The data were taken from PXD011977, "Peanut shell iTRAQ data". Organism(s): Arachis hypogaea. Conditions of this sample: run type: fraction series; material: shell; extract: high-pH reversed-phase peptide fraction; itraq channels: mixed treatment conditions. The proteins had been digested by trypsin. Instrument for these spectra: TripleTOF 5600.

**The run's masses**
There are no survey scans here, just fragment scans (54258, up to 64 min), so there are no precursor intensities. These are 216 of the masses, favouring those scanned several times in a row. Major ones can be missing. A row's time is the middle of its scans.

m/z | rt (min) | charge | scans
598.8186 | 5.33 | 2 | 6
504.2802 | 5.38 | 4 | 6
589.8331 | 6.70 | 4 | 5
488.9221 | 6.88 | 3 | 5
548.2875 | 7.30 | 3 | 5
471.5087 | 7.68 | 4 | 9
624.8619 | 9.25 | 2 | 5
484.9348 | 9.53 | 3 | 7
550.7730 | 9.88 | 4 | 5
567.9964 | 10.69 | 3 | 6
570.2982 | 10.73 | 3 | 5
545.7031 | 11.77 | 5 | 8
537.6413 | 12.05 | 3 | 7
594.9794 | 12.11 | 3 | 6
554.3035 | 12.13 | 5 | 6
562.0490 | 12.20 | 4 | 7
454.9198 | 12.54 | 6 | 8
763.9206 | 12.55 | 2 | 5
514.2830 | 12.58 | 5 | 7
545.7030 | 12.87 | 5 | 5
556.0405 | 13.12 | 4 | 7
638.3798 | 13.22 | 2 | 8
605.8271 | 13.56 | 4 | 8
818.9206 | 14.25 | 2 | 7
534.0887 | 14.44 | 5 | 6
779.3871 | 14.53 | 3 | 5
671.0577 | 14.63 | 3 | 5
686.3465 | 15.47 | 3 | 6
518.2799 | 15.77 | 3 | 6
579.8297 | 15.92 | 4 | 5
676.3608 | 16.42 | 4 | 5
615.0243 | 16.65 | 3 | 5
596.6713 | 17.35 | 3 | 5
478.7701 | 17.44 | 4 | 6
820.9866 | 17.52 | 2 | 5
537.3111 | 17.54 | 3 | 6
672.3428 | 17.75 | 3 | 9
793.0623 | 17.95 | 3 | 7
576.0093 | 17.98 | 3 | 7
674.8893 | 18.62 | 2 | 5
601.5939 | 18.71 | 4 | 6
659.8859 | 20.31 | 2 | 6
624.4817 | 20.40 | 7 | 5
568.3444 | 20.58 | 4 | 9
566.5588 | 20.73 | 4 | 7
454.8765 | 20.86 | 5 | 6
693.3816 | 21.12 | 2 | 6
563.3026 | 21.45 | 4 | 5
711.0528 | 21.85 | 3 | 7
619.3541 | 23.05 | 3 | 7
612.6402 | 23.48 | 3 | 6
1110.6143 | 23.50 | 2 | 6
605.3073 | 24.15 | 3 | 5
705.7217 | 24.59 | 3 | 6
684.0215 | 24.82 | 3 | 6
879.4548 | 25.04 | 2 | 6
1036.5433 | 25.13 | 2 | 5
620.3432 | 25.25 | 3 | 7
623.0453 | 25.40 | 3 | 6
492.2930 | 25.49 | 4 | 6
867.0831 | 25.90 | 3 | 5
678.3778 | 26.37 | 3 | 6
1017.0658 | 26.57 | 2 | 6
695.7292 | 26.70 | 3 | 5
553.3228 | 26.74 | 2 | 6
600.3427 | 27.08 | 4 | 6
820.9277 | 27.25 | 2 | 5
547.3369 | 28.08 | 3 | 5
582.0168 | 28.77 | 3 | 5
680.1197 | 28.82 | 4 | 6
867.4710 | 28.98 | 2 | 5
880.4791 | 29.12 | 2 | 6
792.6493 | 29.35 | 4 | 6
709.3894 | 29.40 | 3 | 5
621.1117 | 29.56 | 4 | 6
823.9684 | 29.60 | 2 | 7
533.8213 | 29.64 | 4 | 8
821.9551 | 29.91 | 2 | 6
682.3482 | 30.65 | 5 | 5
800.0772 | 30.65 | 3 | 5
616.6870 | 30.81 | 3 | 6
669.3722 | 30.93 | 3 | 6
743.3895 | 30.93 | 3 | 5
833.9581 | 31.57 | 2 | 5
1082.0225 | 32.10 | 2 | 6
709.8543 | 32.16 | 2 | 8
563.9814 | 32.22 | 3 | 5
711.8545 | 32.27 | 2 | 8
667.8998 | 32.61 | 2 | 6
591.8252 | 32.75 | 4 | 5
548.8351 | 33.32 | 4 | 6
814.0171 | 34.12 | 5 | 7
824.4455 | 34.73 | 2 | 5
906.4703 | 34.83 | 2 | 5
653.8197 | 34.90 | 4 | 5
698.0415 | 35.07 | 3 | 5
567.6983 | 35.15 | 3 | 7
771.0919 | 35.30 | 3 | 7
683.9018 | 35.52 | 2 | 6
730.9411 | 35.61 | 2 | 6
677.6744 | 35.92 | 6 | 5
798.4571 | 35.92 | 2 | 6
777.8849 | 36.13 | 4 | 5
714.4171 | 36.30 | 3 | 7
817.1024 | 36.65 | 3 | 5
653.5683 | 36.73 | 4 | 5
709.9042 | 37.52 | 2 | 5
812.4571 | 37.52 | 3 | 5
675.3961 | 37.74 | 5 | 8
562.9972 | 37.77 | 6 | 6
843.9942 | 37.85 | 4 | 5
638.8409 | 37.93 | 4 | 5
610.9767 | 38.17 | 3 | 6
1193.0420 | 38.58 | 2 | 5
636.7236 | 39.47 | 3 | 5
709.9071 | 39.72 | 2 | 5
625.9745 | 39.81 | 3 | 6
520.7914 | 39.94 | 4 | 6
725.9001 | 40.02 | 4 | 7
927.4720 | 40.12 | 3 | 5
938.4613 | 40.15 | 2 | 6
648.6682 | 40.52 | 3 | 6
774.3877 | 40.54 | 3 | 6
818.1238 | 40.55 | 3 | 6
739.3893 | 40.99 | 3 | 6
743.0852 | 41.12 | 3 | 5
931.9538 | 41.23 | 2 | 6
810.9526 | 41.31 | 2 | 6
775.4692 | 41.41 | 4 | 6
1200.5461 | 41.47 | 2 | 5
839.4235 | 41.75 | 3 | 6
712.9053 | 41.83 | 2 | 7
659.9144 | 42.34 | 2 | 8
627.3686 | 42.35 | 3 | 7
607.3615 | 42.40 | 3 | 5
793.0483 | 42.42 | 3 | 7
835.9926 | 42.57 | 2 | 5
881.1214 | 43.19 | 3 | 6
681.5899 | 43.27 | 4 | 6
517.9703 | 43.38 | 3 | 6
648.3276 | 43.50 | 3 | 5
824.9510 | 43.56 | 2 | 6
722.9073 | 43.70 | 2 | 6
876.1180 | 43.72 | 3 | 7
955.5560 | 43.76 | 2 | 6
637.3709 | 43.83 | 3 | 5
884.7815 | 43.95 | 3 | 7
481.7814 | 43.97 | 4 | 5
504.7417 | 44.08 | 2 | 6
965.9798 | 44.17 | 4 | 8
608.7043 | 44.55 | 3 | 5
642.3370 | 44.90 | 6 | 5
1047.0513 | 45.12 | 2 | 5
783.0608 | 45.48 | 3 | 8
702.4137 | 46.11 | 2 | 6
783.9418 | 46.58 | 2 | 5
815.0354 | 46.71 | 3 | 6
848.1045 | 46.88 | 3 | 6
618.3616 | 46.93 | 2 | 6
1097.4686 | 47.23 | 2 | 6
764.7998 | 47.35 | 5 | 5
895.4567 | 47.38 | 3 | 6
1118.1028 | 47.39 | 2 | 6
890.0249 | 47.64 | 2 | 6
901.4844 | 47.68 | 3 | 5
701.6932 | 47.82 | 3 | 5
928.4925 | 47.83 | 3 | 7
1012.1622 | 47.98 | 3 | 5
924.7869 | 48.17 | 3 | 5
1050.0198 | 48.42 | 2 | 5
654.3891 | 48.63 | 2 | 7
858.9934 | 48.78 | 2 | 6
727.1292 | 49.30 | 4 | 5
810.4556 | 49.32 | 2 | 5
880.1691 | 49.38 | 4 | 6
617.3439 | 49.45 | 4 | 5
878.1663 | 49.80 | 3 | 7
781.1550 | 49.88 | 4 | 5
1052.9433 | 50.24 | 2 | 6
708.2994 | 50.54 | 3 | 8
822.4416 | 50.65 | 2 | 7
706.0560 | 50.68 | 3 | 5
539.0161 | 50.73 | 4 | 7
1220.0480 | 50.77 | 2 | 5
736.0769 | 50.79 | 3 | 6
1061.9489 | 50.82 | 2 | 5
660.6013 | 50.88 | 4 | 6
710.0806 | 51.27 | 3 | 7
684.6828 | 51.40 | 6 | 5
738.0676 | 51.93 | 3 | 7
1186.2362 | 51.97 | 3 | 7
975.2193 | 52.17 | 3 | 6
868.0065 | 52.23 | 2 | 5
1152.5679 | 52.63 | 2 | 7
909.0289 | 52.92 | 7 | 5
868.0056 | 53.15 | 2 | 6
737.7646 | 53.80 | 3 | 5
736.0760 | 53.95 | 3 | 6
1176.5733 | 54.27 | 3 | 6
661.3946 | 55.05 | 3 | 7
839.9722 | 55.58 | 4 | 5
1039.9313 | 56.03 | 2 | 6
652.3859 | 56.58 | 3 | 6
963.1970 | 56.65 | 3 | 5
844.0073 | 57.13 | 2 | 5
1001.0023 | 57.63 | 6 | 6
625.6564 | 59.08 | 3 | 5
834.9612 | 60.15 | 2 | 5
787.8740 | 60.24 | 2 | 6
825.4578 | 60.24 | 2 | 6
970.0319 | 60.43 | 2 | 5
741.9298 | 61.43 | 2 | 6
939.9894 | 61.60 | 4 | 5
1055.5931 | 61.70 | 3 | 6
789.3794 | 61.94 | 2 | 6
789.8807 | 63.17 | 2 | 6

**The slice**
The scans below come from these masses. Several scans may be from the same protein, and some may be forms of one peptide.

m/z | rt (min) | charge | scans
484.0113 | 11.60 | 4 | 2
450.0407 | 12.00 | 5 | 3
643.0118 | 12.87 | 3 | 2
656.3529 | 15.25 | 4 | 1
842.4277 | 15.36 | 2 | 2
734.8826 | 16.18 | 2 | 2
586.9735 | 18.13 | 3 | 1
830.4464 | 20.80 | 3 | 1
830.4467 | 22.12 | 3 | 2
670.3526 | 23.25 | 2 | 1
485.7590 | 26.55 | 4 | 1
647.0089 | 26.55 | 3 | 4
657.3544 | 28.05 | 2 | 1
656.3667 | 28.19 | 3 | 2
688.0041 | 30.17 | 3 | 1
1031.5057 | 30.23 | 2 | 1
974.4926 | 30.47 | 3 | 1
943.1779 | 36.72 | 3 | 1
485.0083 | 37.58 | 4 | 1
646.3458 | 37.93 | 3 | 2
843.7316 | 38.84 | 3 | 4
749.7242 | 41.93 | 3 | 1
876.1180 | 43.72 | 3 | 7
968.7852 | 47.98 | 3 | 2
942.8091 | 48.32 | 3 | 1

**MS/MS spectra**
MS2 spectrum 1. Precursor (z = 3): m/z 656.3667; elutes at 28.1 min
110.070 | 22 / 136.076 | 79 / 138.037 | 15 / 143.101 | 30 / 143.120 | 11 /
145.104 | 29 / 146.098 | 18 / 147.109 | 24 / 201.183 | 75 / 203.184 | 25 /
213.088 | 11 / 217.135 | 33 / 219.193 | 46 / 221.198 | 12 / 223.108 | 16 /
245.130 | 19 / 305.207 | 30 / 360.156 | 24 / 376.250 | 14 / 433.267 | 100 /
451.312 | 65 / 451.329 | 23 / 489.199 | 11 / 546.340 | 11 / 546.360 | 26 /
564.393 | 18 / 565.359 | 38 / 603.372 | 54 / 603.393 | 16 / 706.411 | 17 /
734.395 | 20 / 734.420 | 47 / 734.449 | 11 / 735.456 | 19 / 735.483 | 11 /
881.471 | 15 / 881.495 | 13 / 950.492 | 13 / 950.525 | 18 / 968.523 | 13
Ions assigned: b1 (433.267), Y immonium (136.076), y1 (451.312), b3 (603.372), b4 (734.420), y2 (565.359), b2 (546.360), y4 (735.456), b5 (881.495), b6-H2O (950.492), b6 (968.523)
Peptide matches: {"[iTRAQ8plex]-QIGMFSYTGLNK[iTRAQ8plex]": "99%"}
Protein: Aspartate aminotransferase (Ahy_B06g085641, A0A444YV53)

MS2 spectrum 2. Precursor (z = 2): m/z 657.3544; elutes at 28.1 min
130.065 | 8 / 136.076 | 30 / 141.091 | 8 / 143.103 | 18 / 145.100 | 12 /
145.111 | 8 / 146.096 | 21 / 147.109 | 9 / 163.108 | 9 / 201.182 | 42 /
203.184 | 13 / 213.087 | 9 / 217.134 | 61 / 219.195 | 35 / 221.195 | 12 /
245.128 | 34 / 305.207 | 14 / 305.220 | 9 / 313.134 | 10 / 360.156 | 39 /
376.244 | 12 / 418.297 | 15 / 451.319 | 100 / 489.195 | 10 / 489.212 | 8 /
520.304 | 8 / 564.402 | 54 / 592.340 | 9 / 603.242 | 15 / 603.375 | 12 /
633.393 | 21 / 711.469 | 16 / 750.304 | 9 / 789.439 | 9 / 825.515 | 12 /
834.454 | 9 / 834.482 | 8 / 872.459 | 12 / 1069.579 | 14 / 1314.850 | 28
Ions assigned: y1 (451.319), y2 (564.402), y3 (711.469), b5 (603.242), y4 (825.515), b4 (489.195), b6 (750.304)
Peptide matches: {"[Acetyl]-MDSLNFLK[iTRAQ8plex]": "60%"}
Protein: Membrane-associated kinase regulator (Ahy_A09g042537, A0A445BG64), if the peptide is right

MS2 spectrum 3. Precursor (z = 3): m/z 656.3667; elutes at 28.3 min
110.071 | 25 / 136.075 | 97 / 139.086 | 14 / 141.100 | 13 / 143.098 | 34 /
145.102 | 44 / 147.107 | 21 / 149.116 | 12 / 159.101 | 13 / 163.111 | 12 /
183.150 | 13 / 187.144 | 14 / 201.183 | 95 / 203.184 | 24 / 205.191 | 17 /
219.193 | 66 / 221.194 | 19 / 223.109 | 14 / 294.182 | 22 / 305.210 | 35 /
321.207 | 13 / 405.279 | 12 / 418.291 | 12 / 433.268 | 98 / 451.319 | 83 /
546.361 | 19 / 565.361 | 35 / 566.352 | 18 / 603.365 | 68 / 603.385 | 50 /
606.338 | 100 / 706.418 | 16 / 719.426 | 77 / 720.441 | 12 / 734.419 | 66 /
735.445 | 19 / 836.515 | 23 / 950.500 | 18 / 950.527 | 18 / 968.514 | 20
Same precursor as scan 1 and at about the same time. The peaks in common include that scan's b1, b2, b3, b4, b6, y1 and y2.
Ions assigned: b1 (433.268), Y immonium (136.075), y1 (451.319), b4 (734.419), b3 (603.385), y2 (565.361), tag ion (305.210), y5 (836.515), b6 (968.514), b2 (546.361), b6-H2O (950.500), a1 (405.279)
Peptide matches: {"[iTRAQ8plex]-QIGMFSYTGLNK[iTRAQ8plex]": "99%"}
Protein: Aspartate aminotransferase (Ahy_B06g085641, A0A444YV53)

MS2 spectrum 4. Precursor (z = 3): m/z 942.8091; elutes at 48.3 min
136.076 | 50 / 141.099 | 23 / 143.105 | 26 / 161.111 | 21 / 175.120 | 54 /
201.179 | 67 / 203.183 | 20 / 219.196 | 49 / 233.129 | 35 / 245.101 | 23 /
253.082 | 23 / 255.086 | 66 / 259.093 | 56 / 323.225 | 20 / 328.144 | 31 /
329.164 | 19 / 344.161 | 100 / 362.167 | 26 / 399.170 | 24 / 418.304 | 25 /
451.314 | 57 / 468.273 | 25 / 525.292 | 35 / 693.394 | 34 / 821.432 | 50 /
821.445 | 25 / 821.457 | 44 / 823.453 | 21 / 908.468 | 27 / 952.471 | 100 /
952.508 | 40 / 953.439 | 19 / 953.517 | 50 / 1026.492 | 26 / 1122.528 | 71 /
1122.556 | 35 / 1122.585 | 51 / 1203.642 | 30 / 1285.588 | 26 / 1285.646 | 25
Ions assigned: nothing assigned
Peptide matches: unassigned

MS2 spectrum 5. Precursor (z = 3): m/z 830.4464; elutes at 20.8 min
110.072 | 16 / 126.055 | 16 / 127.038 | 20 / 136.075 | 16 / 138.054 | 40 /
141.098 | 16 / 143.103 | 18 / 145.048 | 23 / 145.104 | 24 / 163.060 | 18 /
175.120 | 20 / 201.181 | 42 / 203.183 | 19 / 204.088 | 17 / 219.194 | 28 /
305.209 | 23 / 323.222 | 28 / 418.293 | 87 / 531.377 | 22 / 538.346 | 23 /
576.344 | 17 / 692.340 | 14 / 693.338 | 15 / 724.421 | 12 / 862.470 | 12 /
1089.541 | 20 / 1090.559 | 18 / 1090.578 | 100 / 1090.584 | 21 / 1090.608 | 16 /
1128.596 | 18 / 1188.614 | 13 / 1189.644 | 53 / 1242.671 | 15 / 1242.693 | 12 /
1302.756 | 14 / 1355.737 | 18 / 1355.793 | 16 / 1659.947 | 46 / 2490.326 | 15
Ions assigned: y2 (538.346), y7 (1089.541), b2 (576.344), Y immonium (136.075), y8 (1188.614), y4 (724.421), b5 (862.470)
Peptide matches: {"[iTRAQ8plex]-RN[Deamidated]GQTLNVLVSYDAN[Deamidated]SK[iTRAQ8plex]": "55%"}
Protein: Alpha-methyl-mannoside-specific lectin (Q70DJ5), if the peptide is right

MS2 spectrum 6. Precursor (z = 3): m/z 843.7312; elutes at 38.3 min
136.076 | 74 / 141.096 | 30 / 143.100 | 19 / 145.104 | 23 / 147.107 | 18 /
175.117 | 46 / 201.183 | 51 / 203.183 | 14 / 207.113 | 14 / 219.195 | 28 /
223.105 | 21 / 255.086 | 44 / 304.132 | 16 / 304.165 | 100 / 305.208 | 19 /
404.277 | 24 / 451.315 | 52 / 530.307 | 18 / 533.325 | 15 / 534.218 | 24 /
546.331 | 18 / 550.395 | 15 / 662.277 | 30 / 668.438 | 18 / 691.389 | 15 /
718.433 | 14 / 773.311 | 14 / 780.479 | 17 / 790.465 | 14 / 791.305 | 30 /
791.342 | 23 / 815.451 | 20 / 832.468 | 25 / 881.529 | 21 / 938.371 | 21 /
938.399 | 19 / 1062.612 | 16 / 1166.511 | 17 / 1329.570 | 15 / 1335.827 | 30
Ions assigned: nothing assigned
Peptide matches: no reliable match

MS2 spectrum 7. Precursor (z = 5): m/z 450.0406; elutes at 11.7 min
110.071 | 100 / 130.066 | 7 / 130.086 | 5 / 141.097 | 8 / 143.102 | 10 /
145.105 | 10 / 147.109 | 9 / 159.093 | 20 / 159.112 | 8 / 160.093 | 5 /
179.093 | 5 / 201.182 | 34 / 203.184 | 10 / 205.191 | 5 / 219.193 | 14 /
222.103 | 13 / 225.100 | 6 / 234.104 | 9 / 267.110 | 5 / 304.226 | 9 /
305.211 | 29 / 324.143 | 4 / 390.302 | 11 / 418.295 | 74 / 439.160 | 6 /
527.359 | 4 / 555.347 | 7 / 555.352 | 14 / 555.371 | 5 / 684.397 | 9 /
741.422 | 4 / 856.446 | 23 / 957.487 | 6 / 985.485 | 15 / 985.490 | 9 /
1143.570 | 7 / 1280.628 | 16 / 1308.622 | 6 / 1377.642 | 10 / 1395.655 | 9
Ions assigned: H immonium (110.071), b1 (418.295), tag ion (305.211), b5 (856.446), W immonium (159.093), a8 (1280.628), b2 (555.352), a1 (390.302), b9-H2O (1377.642), b6 (985.490), b9 (1395.655), b3 (684.397), b8 (1308.622), a6 (957.487), int. HS (225.100), int. HE (267.110), int. WH (324.143), b4 (741.422), a2 (527.359)
Peptide matches: {"[iTRAQ8plex]-LHEGDEWHSVGGSVK[iTRAQ8plex] picked at isotope +1": "99%"}
Protein: Bet v I/Major latex protein domain-containing protein (Ahy_A08g040421, A0A445BZ50)

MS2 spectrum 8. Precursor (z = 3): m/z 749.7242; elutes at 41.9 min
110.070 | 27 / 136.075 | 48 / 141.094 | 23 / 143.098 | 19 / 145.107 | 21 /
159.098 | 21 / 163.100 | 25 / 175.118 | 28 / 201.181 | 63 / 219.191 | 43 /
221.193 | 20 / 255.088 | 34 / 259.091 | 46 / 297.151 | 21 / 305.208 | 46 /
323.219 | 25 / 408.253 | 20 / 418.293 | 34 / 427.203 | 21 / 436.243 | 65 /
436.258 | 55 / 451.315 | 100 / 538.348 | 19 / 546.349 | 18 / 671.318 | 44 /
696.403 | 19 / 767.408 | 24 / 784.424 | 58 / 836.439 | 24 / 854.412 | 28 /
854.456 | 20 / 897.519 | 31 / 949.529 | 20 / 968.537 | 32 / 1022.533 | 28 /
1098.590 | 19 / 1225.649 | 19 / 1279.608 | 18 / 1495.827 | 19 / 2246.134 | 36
Ions assigned: y6 (784.424), b1 (436.258), y5 (671.318), y8 (968.537), y1 (175.118), b7 (1022.533), H immonium (110.070), b5-H2O (836.439), b4 (767.408), y3 (427.203), a1 (408.253), y10 (1225.649), b9 (1279.608)
Peptide matches: {"[iTRAQ8plex]-MPSFSPAQEALLMIHDR": "99%"}
Protein: K Homology domain-containing protein (Ahy_A08g037993, A0A445BSJ2)

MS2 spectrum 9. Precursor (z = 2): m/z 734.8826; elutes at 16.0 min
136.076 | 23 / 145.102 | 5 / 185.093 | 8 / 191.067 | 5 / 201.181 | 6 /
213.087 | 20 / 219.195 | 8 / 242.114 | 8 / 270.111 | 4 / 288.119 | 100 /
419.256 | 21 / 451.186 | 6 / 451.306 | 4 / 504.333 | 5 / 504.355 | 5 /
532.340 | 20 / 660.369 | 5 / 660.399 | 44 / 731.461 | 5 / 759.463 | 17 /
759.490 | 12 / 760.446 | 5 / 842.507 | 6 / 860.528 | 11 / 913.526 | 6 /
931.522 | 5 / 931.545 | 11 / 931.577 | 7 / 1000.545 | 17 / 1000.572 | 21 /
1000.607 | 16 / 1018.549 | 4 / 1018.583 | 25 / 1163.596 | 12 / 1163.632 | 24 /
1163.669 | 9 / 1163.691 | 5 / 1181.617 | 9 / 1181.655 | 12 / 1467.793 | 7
Ions assigned: y3 (288.119), b3 (660.399), b7 (1018.583), b8-H2O (1163.632), Y immonium (136.076), b7-H2O (1000.572), b1 (419.256), b2 (532.340), int. PD (213.087), b4 (759.463), b8 (1181.655), b5 (860.528), b6 (931.545), int. PD-CO (185.093), b5-H2O (842.507), y4 (451.186), b6-H2O (913.526), a2 (504.355), y2 (191.067), y3-H2O (270.111)
Peptide matches: {"[iTRAQ8plex]-NLQVTASYPDG": "99%"}
Protein: Alpha-methyl-mannoside-specific lectin (Q70DJ5)

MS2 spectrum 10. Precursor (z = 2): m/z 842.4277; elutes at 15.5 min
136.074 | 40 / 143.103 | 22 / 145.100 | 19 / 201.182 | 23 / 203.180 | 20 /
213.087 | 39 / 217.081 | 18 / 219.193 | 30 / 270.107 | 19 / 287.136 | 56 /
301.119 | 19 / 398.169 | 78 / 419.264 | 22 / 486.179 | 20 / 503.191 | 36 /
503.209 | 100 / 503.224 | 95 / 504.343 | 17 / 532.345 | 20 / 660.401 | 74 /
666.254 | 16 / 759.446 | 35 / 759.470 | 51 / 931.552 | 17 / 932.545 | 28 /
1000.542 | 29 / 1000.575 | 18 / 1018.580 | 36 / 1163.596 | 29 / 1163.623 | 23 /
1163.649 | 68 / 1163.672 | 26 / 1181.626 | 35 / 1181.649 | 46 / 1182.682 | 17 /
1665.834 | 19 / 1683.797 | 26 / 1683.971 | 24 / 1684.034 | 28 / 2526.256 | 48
Relative to scan 9, this peptide measures about 215.09 Da heavier. Shared peaks include that scan's b1, b2, b3, b4, b6, b7 and b8. Shifted by that mass: that scan's y3 to 503.209 (y5 here).
Ions assigned: y5 (503.209), int. PDGQ (398.169), b3 (660.401), b8-H2O (1163.649), b4 (759.470), b8 (1181.649), Y immonium (136.074), b7 (1018.580), b1 (419.264), y5-NH3 (486.179), b2 (532.345), int. PDG (270.107), y2-NH3 (217.081), b7-H2O (1000.575), b6 (931.552), a2 (504.343)
Peptide matches: {"[iTRAQ8plex]-NLQVTASYPDGQS": "99%"}
Protein: Alpha-methyl-mannoside-specific lectin (Q70DJ5)

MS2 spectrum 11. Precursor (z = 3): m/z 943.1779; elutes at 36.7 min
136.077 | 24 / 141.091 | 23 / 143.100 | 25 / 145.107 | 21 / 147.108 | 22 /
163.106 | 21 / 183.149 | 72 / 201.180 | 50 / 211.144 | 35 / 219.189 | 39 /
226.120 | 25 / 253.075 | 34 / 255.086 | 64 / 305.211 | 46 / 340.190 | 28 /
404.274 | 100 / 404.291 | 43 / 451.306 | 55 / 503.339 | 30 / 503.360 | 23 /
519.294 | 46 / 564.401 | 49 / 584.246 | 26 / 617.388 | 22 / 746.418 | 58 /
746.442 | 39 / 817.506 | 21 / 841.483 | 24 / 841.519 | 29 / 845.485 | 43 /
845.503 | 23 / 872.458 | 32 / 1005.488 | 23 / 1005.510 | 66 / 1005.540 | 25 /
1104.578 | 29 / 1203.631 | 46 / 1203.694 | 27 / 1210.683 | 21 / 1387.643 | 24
Ions assigned: b1 (404.274), b7 (1005.510), y2 (564.401), tag ion (305.211), b9 (1203.631), b2 (503.339), b8 (1104.578), y4 (841.519), Y immonium (136.077), b3 (617.388)
Peptide matches: {"[iTRAQ8plex]-VVNSN[Deamidated]GEVVPLEEDSINYLK[iTRAQ8plex]": "85%"}
Protein: Calcium-transporting ATPase (Ahy_A07g033127, A0A445C8K9)

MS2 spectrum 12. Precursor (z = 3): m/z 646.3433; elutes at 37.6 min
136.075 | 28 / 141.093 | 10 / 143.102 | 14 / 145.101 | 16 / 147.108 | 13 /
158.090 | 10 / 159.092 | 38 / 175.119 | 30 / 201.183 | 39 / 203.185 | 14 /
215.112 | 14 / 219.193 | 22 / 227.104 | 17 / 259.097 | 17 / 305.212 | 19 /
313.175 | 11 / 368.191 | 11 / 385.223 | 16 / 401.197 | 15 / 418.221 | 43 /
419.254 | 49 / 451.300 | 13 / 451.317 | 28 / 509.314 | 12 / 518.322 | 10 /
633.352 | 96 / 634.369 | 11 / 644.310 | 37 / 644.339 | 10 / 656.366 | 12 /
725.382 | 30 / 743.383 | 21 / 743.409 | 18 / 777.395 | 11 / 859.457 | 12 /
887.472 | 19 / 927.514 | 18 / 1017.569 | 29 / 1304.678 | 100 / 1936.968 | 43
Ions assigned: y10 (1304.678), b3 (633.352), b1 (419.254), y3 (418.221), W immonium (159.092), y5 (644.310), y1 (175.119), b6 (1017.569), Y immonium (136.075), tag ion (305.212), int. PE (227.104), int. DLR (385.223), y3-NH3 (401.197), y2-NH3 (215.112), y1-NH3 (158.090), y10-NH3^2 (644.339), b2 (518.322)
Peptide matches: {"[iTRAQ8plex]-NVDLRDYLPEWGR": "99%"}
Protein: Alpha-methyl-mannoside-specific lectin (Q70DJ5)

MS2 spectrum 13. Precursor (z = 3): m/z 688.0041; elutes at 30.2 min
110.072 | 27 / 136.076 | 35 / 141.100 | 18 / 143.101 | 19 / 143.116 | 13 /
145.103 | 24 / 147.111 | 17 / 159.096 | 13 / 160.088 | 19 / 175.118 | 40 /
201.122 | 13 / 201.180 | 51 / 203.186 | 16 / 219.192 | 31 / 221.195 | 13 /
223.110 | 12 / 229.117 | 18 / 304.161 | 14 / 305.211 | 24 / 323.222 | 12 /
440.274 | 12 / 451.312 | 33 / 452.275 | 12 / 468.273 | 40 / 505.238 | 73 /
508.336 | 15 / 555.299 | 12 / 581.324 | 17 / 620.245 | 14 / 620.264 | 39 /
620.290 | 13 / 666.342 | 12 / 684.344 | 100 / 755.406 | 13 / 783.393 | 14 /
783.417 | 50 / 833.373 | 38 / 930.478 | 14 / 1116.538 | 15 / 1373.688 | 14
Ions assigned: b3 (684.344), y4 (505.238), b4 (783.417), b1 (468.273), y1 (175.118), y5 (620.264), y7 (833.373), Y immonium (136.076), tag ion (305.211), int. EV (229.117), b7 (1116.538), y2 (304.161), b5 (930.478), int. EV-CO (201.122), a1 (440.274), b2 (555.299), b3-H2O (666.342)
Peptide matches: {"[iTRAQ8plex]-YSEVFEGINVN[Deamidated]SNER": "95%"}
Protein: Casein kinase II subunit alpha (Ahy_A01g003465, A0A445ETE7)

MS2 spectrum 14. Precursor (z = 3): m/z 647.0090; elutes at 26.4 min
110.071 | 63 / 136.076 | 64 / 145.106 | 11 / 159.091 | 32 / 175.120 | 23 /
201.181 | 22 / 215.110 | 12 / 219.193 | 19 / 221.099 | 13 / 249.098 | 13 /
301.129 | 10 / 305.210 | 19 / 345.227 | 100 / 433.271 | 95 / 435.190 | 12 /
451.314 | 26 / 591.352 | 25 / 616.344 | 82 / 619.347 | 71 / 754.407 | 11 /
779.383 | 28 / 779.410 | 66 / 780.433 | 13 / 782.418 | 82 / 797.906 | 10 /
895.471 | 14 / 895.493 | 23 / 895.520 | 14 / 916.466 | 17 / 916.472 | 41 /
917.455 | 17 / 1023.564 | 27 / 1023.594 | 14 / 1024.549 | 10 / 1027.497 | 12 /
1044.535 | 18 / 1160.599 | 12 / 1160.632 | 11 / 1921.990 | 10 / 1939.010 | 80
Ions assigned: y3 (345.227), b1 (433.271), y6 (616.344), b3 (782.418), prec (1939.010), b2 (619.347), y7 (779.410), Y immonium (136.076), H immonium (110.071), W immonium (159.091), b5 (1023.564), a2 (591.352), b4 (895.493), y1 (175.120), y9 (1044.535), y8 (916.466), int. YGVD (435.190), y9-NH3 (1027.497), y2-NH3 (215.110), b6 (1160.599), a3 (754.407), b10^2 (797.906), int. HY (301.129)
Peptide matches: {"[iTRAQ8plex]-QWYLQHYGVDIGR": "99%"}
Protein: 40S ribosomal protein S8 (Ahy_A02g009999, A0A445EIR2)

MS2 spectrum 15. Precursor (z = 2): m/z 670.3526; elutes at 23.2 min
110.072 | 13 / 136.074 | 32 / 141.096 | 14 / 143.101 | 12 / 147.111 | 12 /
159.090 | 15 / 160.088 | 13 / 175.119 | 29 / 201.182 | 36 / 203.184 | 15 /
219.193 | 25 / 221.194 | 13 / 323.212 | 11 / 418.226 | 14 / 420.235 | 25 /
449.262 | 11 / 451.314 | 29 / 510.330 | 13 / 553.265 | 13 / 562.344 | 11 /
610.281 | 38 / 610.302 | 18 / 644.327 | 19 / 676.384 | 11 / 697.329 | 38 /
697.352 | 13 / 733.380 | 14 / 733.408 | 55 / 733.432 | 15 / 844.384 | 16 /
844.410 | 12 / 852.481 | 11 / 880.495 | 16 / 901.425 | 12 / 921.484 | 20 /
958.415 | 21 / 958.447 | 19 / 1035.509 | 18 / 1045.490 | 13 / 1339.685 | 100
Ions assigned: Y immonium (136.074), y1 (175.119), b1 (420.235), y5 (644.327), W immonium (159.090), y3 (418.226)
Peptide matches: {"[iTRAQ8plex]-DYLPEWGR": "95%"}
Protein: Alpha-methyl-mannoside-specific lectin (Q70DJ5)

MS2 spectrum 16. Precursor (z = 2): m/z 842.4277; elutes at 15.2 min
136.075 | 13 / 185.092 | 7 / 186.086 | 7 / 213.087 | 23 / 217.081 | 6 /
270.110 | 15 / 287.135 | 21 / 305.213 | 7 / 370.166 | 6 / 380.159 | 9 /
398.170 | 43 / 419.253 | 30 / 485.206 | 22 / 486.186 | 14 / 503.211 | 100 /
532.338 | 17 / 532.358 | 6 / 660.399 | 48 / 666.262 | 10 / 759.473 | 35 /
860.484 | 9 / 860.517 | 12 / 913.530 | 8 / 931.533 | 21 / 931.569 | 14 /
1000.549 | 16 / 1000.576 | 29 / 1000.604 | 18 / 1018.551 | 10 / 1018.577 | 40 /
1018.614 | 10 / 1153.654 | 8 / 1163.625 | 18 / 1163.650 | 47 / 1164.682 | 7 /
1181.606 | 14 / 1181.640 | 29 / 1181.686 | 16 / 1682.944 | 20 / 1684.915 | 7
Same precursor as scan 10 and at about the same time. Shared peaks include that scan's b1, b2, b3, b4, b6, b7, b8 and y5.
Ions assigned: y5 (503.211), b3 (660.399), int. PDGQ (398.170), b7 (1018.577), b4 (759.473), b1 (419.253), b7-H2O (1000.576), b8 (1181.640), int. PD (213.087), y5-H2O (485.206), b8-H2O (1163.625), b2 (532.338), int. PDG (270.110), y5-NH3 (486.186), b6 (931.569), Y immonium (136.075), b5 (860.517), y6 (666.262), a8 (1153.654), b6-H2O (913.530), int. GQ (186.086), int. PD-CO (185.092), tag ion (305.213), y2-NH3 (217.081)
Peptide matches: {"[iTRAQ8plex]-NLQVTASYPDGQS": "99%"}
Protein: Alpha-methyl-mannoside-specific lectin (Q70DJ5)

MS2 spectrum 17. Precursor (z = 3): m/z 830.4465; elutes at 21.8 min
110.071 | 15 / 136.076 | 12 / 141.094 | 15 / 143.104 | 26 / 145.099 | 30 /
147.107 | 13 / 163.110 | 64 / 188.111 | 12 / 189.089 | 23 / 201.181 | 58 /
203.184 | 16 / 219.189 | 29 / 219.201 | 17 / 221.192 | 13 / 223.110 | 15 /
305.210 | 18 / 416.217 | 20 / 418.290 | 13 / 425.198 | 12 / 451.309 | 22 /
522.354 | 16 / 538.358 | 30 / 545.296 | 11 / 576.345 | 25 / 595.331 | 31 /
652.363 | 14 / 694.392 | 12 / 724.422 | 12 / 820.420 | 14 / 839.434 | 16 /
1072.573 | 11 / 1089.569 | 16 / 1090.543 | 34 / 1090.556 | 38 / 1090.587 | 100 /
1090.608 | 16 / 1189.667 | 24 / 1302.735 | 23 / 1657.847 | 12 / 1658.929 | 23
Ions assigned: b7 (1090.587), b8^2 (595.331), y2 (538.358), b2 (576.345), b8 (1189.667), b9 (1302.735), Y immonium (136.076), b7-H2O (1072.573)
Peptide matches: {"[iTRAQ8plex]-RN[Deamidated]GQTLN[Deamidated]VLVSYDANSK[iTRAQ8plex]": "30%"}
Protein: Alpha-methyl-mannoside-specific lectin (Q70DJ5), if the peptide is right

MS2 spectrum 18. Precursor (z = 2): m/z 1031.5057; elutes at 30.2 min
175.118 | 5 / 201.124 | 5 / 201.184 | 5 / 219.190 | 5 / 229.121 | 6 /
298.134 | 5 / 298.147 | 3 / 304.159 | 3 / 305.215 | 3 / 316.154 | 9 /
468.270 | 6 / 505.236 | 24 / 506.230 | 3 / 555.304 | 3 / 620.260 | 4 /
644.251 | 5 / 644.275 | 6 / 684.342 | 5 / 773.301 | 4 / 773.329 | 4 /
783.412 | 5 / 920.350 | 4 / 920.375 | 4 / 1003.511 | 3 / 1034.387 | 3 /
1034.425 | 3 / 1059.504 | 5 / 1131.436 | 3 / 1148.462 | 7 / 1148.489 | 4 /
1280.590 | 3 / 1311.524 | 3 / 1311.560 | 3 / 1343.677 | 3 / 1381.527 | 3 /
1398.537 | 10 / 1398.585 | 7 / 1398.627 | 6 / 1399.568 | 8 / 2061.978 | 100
The same neutral mass as scan 13, at another charge and at about the same time. Shared peaks include that scan's b1, b2, b3, b4, y1, y2, y4 and y5.
Ions assigned: prec (2061.978), y4 (505.236), b1 (468.270), b3 (684.342), y1 (175.118), b6 (1059.504), b4 (783.412), y5 (620.260), b9 (1343.677), b2 (555.304), y2 (304.159)
Peptide matches: {"[iTRAQ8plex]-YSEVFEGINVN[Deamidated]SNER": "98%"}
Protein: Casein kinase II subunit alpha (Ahy_A01g003465, A0A445ETE7)

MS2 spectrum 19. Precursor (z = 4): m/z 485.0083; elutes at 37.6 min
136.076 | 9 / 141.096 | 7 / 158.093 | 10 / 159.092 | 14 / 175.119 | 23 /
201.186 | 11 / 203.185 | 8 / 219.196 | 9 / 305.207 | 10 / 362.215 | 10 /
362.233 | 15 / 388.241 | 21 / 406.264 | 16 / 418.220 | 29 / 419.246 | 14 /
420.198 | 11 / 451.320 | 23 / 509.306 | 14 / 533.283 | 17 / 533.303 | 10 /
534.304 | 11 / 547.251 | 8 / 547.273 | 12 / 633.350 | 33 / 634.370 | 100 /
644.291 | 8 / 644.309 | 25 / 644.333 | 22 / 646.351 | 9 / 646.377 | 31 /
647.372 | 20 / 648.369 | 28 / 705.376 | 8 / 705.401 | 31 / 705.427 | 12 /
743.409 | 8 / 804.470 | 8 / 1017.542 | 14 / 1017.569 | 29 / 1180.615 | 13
Same neutral mass as scan 12, at another charge and at about the same time. The peaks in common include scan 12's b3, b6, y1, y3 and y5.
Ions assigned: b3 (633.350), b6 (1017.569), y3 (418.220), y5 (644.309), y1 (175.119), y10-NH3^2 (644.333), W immonium (159.092), b7 (1180.615), y4 (547.273), y1-NH3 (158.093), Y immonium (136.076)
Peptide matches: {"[iTRAQ8plex]-NVDLRDYLPEWGR": "99%"}
Protein: Alpha-methyl-mannoside-specific lectin (Q70DJ5)

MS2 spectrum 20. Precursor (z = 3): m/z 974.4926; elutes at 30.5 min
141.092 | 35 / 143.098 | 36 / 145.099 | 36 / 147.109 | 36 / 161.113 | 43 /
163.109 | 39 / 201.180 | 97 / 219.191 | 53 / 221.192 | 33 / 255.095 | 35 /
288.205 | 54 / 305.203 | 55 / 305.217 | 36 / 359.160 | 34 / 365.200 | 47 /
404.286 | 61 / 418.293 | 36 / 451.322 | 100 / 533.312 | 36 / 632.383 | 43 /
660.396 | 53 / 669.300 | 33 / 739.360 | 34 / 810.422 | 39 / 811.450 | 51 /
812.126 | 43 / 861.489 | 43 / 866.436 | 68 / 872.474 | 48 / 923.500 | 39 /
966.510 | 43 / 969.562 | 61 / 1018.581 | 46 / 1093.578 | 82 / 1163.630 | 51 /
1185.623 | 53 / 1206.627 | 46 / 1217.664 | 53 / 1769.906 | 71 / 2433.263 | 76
Ions assigned: y9 (1093.578), y7 (866.436), y2 (288.205), b3 (660.396), b8-H2O (1163.630), b7 (1018.581)
Peptide matches: {"[iTRAQ8plex]-NLQVTASYPDGQSYQVSYNVDLR": "60%"}
Protein: Alpha-methyl-mannoside-specific lectin (Q70DJ5), if the peptide is right

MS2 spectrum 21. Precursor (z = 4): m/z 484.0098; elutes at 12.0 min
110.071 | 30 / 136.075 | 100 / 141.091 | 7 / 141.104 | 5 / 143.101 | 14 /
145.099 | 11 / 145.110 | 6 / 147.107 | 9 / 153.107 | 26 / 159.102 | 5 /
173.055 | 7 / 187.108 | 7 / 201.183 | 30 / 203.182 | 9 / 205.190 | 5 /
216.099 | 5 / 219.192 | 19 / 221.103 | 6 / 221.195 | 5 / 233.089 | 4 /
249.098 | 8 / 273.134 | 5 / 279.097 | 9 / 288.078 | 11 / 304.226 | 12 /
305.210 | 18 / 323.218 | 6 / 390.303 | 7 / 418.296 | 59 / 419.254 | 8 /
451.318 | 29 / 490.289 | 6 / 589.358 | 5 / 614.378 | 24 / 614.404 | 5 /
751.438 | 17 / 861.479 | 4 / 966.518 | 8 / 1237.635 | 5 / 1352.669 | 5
Ions assigned: Y immonium (136.075), b1 (418.296), H immonium (110.071), y1 (451.318), y2 (614.378), tag ion (305.210), y3 (751.438), int. YD (279.097), y5 (966.518), int. DG (173.055), int. VS (187.108), a1 (390.303), y8 (1237.635), y9 (1352.669), y4-H2O (861.479)
Peptide matches: {"[iTRAQ8plex]-LYDGDVSQHYK[iTRAQ8plex]": "99%"}
Protein: Bet v I/Major latex protein domain-containing protein (Ahy_A08g040421, A0A445BZ50)

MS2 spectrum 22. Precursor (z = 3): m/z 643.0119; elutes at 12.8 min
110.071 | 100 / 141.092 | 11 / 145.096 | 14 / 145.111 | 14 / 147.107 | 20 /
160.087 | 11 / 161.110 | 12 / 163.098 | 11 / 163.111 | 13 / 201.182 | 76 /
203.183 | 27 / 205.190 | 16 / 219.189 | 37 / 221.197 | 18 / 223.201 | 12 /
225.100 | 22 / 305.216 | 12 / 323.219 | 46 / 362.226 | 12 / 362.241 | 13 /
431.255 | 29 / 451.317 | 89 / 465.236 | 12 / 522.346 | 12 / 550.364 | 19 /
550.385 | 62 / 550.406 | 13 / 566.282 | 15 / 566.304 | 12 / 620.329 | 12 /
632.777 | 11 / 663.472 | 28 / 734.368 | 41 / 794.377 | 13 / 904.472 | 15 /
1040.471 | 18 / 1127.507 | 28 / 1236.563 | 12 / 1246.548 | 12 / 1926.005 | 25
Ions assigned: H immonium (110.071), y1 (451.317), y2 (550.385), y3 (663.472), b7 (1127.507), b6 (1040.471), b2 (566.282), b1 (465.236), b8-H2O (1246.548), b8^2 (632.777)
Peptide matches: {"[iTRAQ8plex]-C[Carbamidomethyl]TVEMDSHLVK[iTRAQ8plex]": "99%"}
Protein: a variant or close relative of Bet v I/Major latex protein domain-containing protein (Ahy_A08g040421, A0A445BZ50)

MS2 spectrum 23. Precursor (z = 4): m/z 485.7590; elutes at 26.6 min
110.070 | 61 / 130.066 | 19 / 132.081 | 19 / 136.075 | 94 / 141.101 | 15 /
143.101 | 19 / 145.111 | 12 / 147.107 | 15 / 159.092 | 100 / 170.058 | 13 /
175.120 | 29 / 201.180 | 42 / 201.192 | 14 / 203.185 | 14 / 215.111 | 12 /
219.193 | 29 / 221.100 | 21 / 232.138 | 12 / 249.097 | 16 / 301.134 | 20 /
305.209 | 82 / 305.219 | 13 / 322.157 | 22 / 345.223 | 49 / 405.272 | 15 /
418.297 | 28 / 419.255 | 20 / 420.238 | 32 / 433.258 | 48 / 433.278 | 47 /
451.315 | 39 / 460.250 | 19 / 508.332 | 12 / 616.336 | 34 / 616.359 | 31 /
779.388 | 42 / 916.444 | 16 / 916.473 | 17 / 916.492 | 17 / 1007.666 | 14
Ions assigned: W immonium (159.092), Y immonium (136.075), H immonium (110.070), y3 (345.223), b1 (433.278), y6 (616.336), y1 (175.120), y4 (460.250), y8 (916.473), a1 (405.272), y2 (232.138), y2-NH3 (215.111)
Peptide matches: {"[iTRAQ8plex]-QWYLQHYGVDIGR picked at isotope +1": "98%"}
Protein: 40S ribosomal protein S8 (Ahy_A02g009999, A0A445EIR2)

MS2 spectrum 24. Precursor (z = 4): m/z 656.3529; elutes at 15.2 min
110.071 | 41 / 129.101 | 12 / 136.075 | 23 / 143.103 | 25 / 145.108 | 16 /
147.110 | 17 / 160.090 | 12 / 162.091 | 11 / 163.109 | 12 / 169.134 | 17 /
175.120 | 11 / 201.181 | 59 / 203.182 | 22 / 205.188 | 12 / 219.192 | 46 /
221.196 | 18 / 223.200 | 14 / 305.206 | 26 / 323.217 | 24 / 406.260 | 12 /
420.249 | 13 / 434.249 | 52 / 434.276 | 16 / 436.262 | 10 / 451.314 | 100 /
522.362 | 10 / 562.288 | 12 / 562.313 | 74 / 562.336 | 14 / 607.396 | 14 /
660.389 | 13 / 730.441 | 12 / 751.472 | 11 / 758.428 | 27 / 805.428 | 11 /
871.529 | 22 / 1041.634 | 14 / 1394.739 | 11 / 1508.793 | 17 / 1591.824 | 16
Ions assigned: y1 (451.314), b2 (562.313), b1 (434.249), H immonium (110.071), b4 (758.428), b5 (871.529), b11 (1508.793), b12-H2O (1591.824), y3 (607.396), b7 (1041.634), a4 (730.441), a1 (406.260), b10 (1394.739), y5 (751.472), b12^2 (805.428)
Peptide matches: {"[iTRAQ8plex]-EQPVIVAHSENTFDGSGVK[iTRAQ8plex]": "99%"}
Protein: EF-hand domain-containing protein (Ahy_B03g067726, A0A445A7L2)

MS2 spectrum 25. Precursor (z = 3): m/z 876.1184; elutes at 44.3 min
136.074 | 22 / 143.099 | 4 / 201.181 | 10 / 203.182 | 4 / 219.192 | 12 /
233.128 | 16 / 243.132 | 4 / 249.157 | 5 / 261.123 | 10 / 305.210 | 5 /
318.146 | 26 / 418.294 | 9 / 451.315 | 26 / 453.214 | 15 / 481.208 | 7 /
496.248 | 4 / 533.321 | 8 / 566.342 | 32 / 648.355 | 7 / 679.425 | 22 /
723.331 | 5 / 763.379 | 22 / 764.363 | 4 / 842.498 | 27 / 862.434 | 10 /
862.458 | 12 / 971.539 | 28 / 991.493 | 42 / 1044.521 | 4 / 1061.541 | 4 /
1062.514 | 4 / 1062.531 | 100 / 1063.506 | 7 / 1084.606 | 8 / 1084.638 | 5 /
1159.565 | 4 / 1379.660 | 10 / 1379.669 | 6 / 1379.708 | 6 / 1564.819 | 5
Ions assigned: b7 (1062.531), b6 (991.493), y2 (566.342), y5 (971.539), y4 (842.498), int. PYG (318.146), y1 (451.315), b4 (763.379), Y immonium (136.074), y3 (679.425), int. PY-CO (233.128), b5 (862.458), int. PY (261.123), b10 (1379.660), b1 (418.294), b2 (533.321), y6 (1084.606), int. PYGY (481.208), b3 (648.355), y10 (1564.819), tag ion (305.210), int. PYGYIE (723.331), int. IE (243.132), b7-H2O (1044.521), b8 (1159.565)
Peptide matches: {"[iTRAQ8plex]-IN[Deamidated]N[Deamidated]DVEAPYGYIEYLDK[iTRAQ8plex]": "99%"}
Protein: Bet v I/Major latex protein domain-containing protein (Ahy_A08g040421, A0A445BZ50)

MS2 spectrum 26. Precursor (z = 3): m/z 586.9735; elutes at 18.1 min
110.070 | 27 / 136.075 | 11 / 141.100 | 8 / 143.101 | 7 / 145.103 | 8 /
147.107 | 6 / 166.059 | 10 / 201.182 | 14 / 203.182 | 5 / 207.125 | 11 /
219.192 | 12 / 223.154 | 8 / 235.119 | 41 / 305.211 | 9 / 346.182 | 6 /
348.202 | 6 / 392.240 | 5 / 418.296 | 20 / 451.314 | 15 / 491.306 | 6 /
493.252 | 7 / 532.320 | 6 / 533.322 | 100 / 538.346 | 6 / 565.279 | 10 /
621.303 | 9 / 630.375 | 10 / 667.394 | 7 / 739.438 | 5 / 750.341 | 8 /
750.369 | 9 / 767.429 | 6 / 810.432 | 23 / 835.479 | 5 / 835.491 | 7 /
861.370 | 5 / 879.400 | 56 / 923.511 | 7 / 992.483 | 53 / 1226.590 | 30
Ions assigned: b2 (533.322), y8 (879.400), y9 (992.483), int. PH (235.119), y11 (1226.590), H immonium (110.070), b1 (418.296), int. PH-CO (207.125), y10^2 (565.279), b3 (630.375), tag ion (305.211), y6 (621.303), y7 (750.341), y5 (493.252), y4 (346.182), b4 (767.429), int. PHI (348.202), y8-H2O (861.370), a4 (739.438)
Peptide matches: {"[iTRAQ8plex]-LDPHIEEQFGGGR": "99%"}
Protein: 40S ribosomal protein S8 (Ahy_A02g009999, A0A445EIR2)

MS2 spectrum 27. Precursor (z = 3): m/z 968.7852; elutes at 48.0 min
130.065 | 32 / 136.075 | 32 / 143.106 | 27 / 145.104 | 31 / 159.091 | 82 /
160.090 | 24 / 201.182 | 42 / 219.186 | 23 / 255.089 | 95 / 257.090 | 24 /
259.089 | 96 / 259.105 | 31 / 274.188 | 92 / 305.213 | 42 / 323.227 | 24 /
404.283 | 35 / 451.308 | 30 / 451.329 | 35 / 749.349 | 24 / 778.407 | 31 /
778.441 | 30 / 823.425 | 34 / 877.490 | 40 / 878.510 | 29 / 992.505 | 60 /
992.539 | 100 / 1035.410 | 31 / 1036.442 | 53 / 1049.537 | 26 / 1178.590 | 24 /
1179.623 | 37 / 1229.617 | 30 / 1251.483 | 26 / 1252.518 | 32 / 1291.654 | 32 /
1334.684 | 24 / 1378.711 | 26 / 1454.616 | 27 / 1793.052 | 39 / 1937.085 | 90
Ions assigned: nothing assigned
Peptide matches: no reliable match

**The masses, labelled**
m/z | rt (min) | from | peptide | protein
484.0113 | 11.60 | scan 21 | [iTRAQ8plex]-LYDGDVSQHYK[iTRAQ8plex] | Bet v I/Major latex protein domain-containing protein (A0A445BZ50)
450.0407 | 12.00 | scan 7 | [iTRAQ8plex]-LHEGDEWHSVGGSVK[iTRAQ8plex] picked at isotope +1 | Bet v I/Major latex protein domain-containing protein (A0A445BZ50)
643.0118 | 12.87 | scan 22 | [iTRAQ8plex]-C[Carbamidomethyl]TVEMDSHLVK[iTRAQ8plex] | a variant or close relative of Bet v I/Major latex protein domain-containing protein (A0A445BZ50)
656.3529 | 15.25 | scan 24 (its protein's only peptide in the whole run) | [iTRAQ8plex]-EQPVIVAHSENTFDGSGVK[iTRAQ8plex] | EF-hand domain-containing protein (A0A445A7L2) (rests on one peptide)
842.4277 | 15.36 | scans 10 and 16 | [iTRAQ8plex]-NLQVTASYPDGQS | Alpha-methyl-mannoside-specific lectin (Q70DJ5)
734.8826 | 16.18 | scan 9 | [iTRAQ8plex]-NLQVTASYPDG | Alpha-methyl-mannoside-specific lectin (Q70DJ5)
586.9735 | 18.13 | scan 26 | [iTRAQ8plex]-LDPHIEEQFGGGR | 40S ribosomal protein S8 (A0A445EIR2)
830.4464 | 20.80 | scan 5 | [iTRAQ8plex]-RN[Deamidated]GQTLNVLVSYDAN[Deamidated]SK[iTRAQ8plex] (uncertain) | Alpha-methyl-mannoside-specific lectin (Q70DJ5), if the peptide is right
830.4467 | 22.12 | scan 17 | [iTRAQ8plex]-RN[Deamidated]GQTLN[Deamidated]VLVSYDANSK[iTRAQ8plex] (only a guess) | Alpha-methyl-mannoside-specific lectin (Q70DJ5), if the peptide is right
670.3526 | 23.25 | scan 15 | [iTRAQ8plex]-DYLPEWGR | Alpha-methyl-mannoside-specific lectin (Q70DJ5)
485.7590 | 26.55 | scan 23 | [iTRAQ8plex]-QWYLQHYGVDIGR picked at isotope +1 | 40S ribosomal protein S8 (A0A445EIR2)
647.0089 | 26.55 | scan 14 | [iTRAQ8plex]-QWYLQHYGVDIGR | 40S ribosomal protein S8 (A0A445EIR2)
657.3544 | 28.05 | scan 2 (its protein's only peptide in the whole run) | [Acetyl]-MDSLNFLK[iTRAQ8plex] (uncertain) | Membrane-associated kinase regulator (A0A445BG64), if the peptide is right (rests on one peptide)
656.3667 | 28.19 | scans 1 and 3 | [iTRAQ8plex]-QIGMFSYTGLNK[iTRAQ8plex] | Aspartate aminotransferase (A0A444YV53)
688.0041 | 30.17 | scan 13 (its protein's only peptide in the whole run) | [iTRAQ8plex]-YSEVFEGINVN[Deamidated]SNER | Casein kinase II subunit alpha (A0A445ETE7) (rests on one peptide)
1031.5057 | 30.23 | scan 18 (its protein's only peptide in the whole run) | [iTRAQ8plex]-YSEVFEGINVN[Deamidated]SNER | Casein kinase II subunit alpha (A0A445ETE7) (rests on one peptide)
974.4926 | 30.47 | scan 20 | [iTRAQ8plex]-NLQVTASYPDGQSYQVSYNVDLR (uncertain) | Alpha-methyl-mannoside-specific lectin (Q70DJ5), if the peptide is right
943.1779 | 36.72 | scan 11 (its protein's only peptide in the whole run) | [iTRAQ8plex]-VVNSN[Deamidated]GEVVPLEEDSINYLK[iTRAQ8plex] | Calcium-transporting ATPase (A0A445C8K9) (rests on one peptide)
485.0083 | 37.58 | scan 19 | [iTRAQ8plex]-NVDLRDYLPEWGR | Alpha-methyl-mannoside-specific lectin (Q70DJ5)
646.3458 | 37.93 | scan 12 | [iTRAQ8plex]-NVDLRDYLPEWGR | Alpha-methyl-mannoside-specific lectin (Q70DJ5)
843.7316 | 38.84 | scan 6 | no label | -
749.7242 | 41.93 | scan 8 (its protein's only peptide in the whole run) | [iTRAQ8plex]-MPSFSPAQEALLMIHDR | K Homology domain-containing protein (A0A445BSJ2) (rests on one peptide)
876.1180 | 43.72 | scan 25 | [iTRAQ8plex]-IN[Deamidated]N[Deamidated]DVEAPYGYIEYLDK[iTRAQ8plex] | Bet v I/Major latex protein domain-containing protein (A0A445BZ50)
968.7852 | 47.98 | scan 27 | no label | -
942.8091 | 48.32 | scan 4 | no label | -

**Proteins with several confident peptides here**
- Scans 7, 21, 22 and 25: 4 peptides of Bet v I/Major latex protein domain-containing protein (Ahy_A08g040421, A0A445BZ50) or of its close relatives.
- Scans 9, 10, 12, 15, 16 and 19: 4 peptides of Alpha-methyl-mannoside-specific lectin (Q70DJ5). These scans cover residues 210-222 and 228-240 of its 280 residues. Scans 5, 17 and 20 may belong here too.
- Scans 14, 23 and 26: 2 peptides of 40S ribosomal protein S8 (Ahy_A02g009999, A0A445EIR2). These scans cover residues 112-124 and 174-186 of its 227 residues.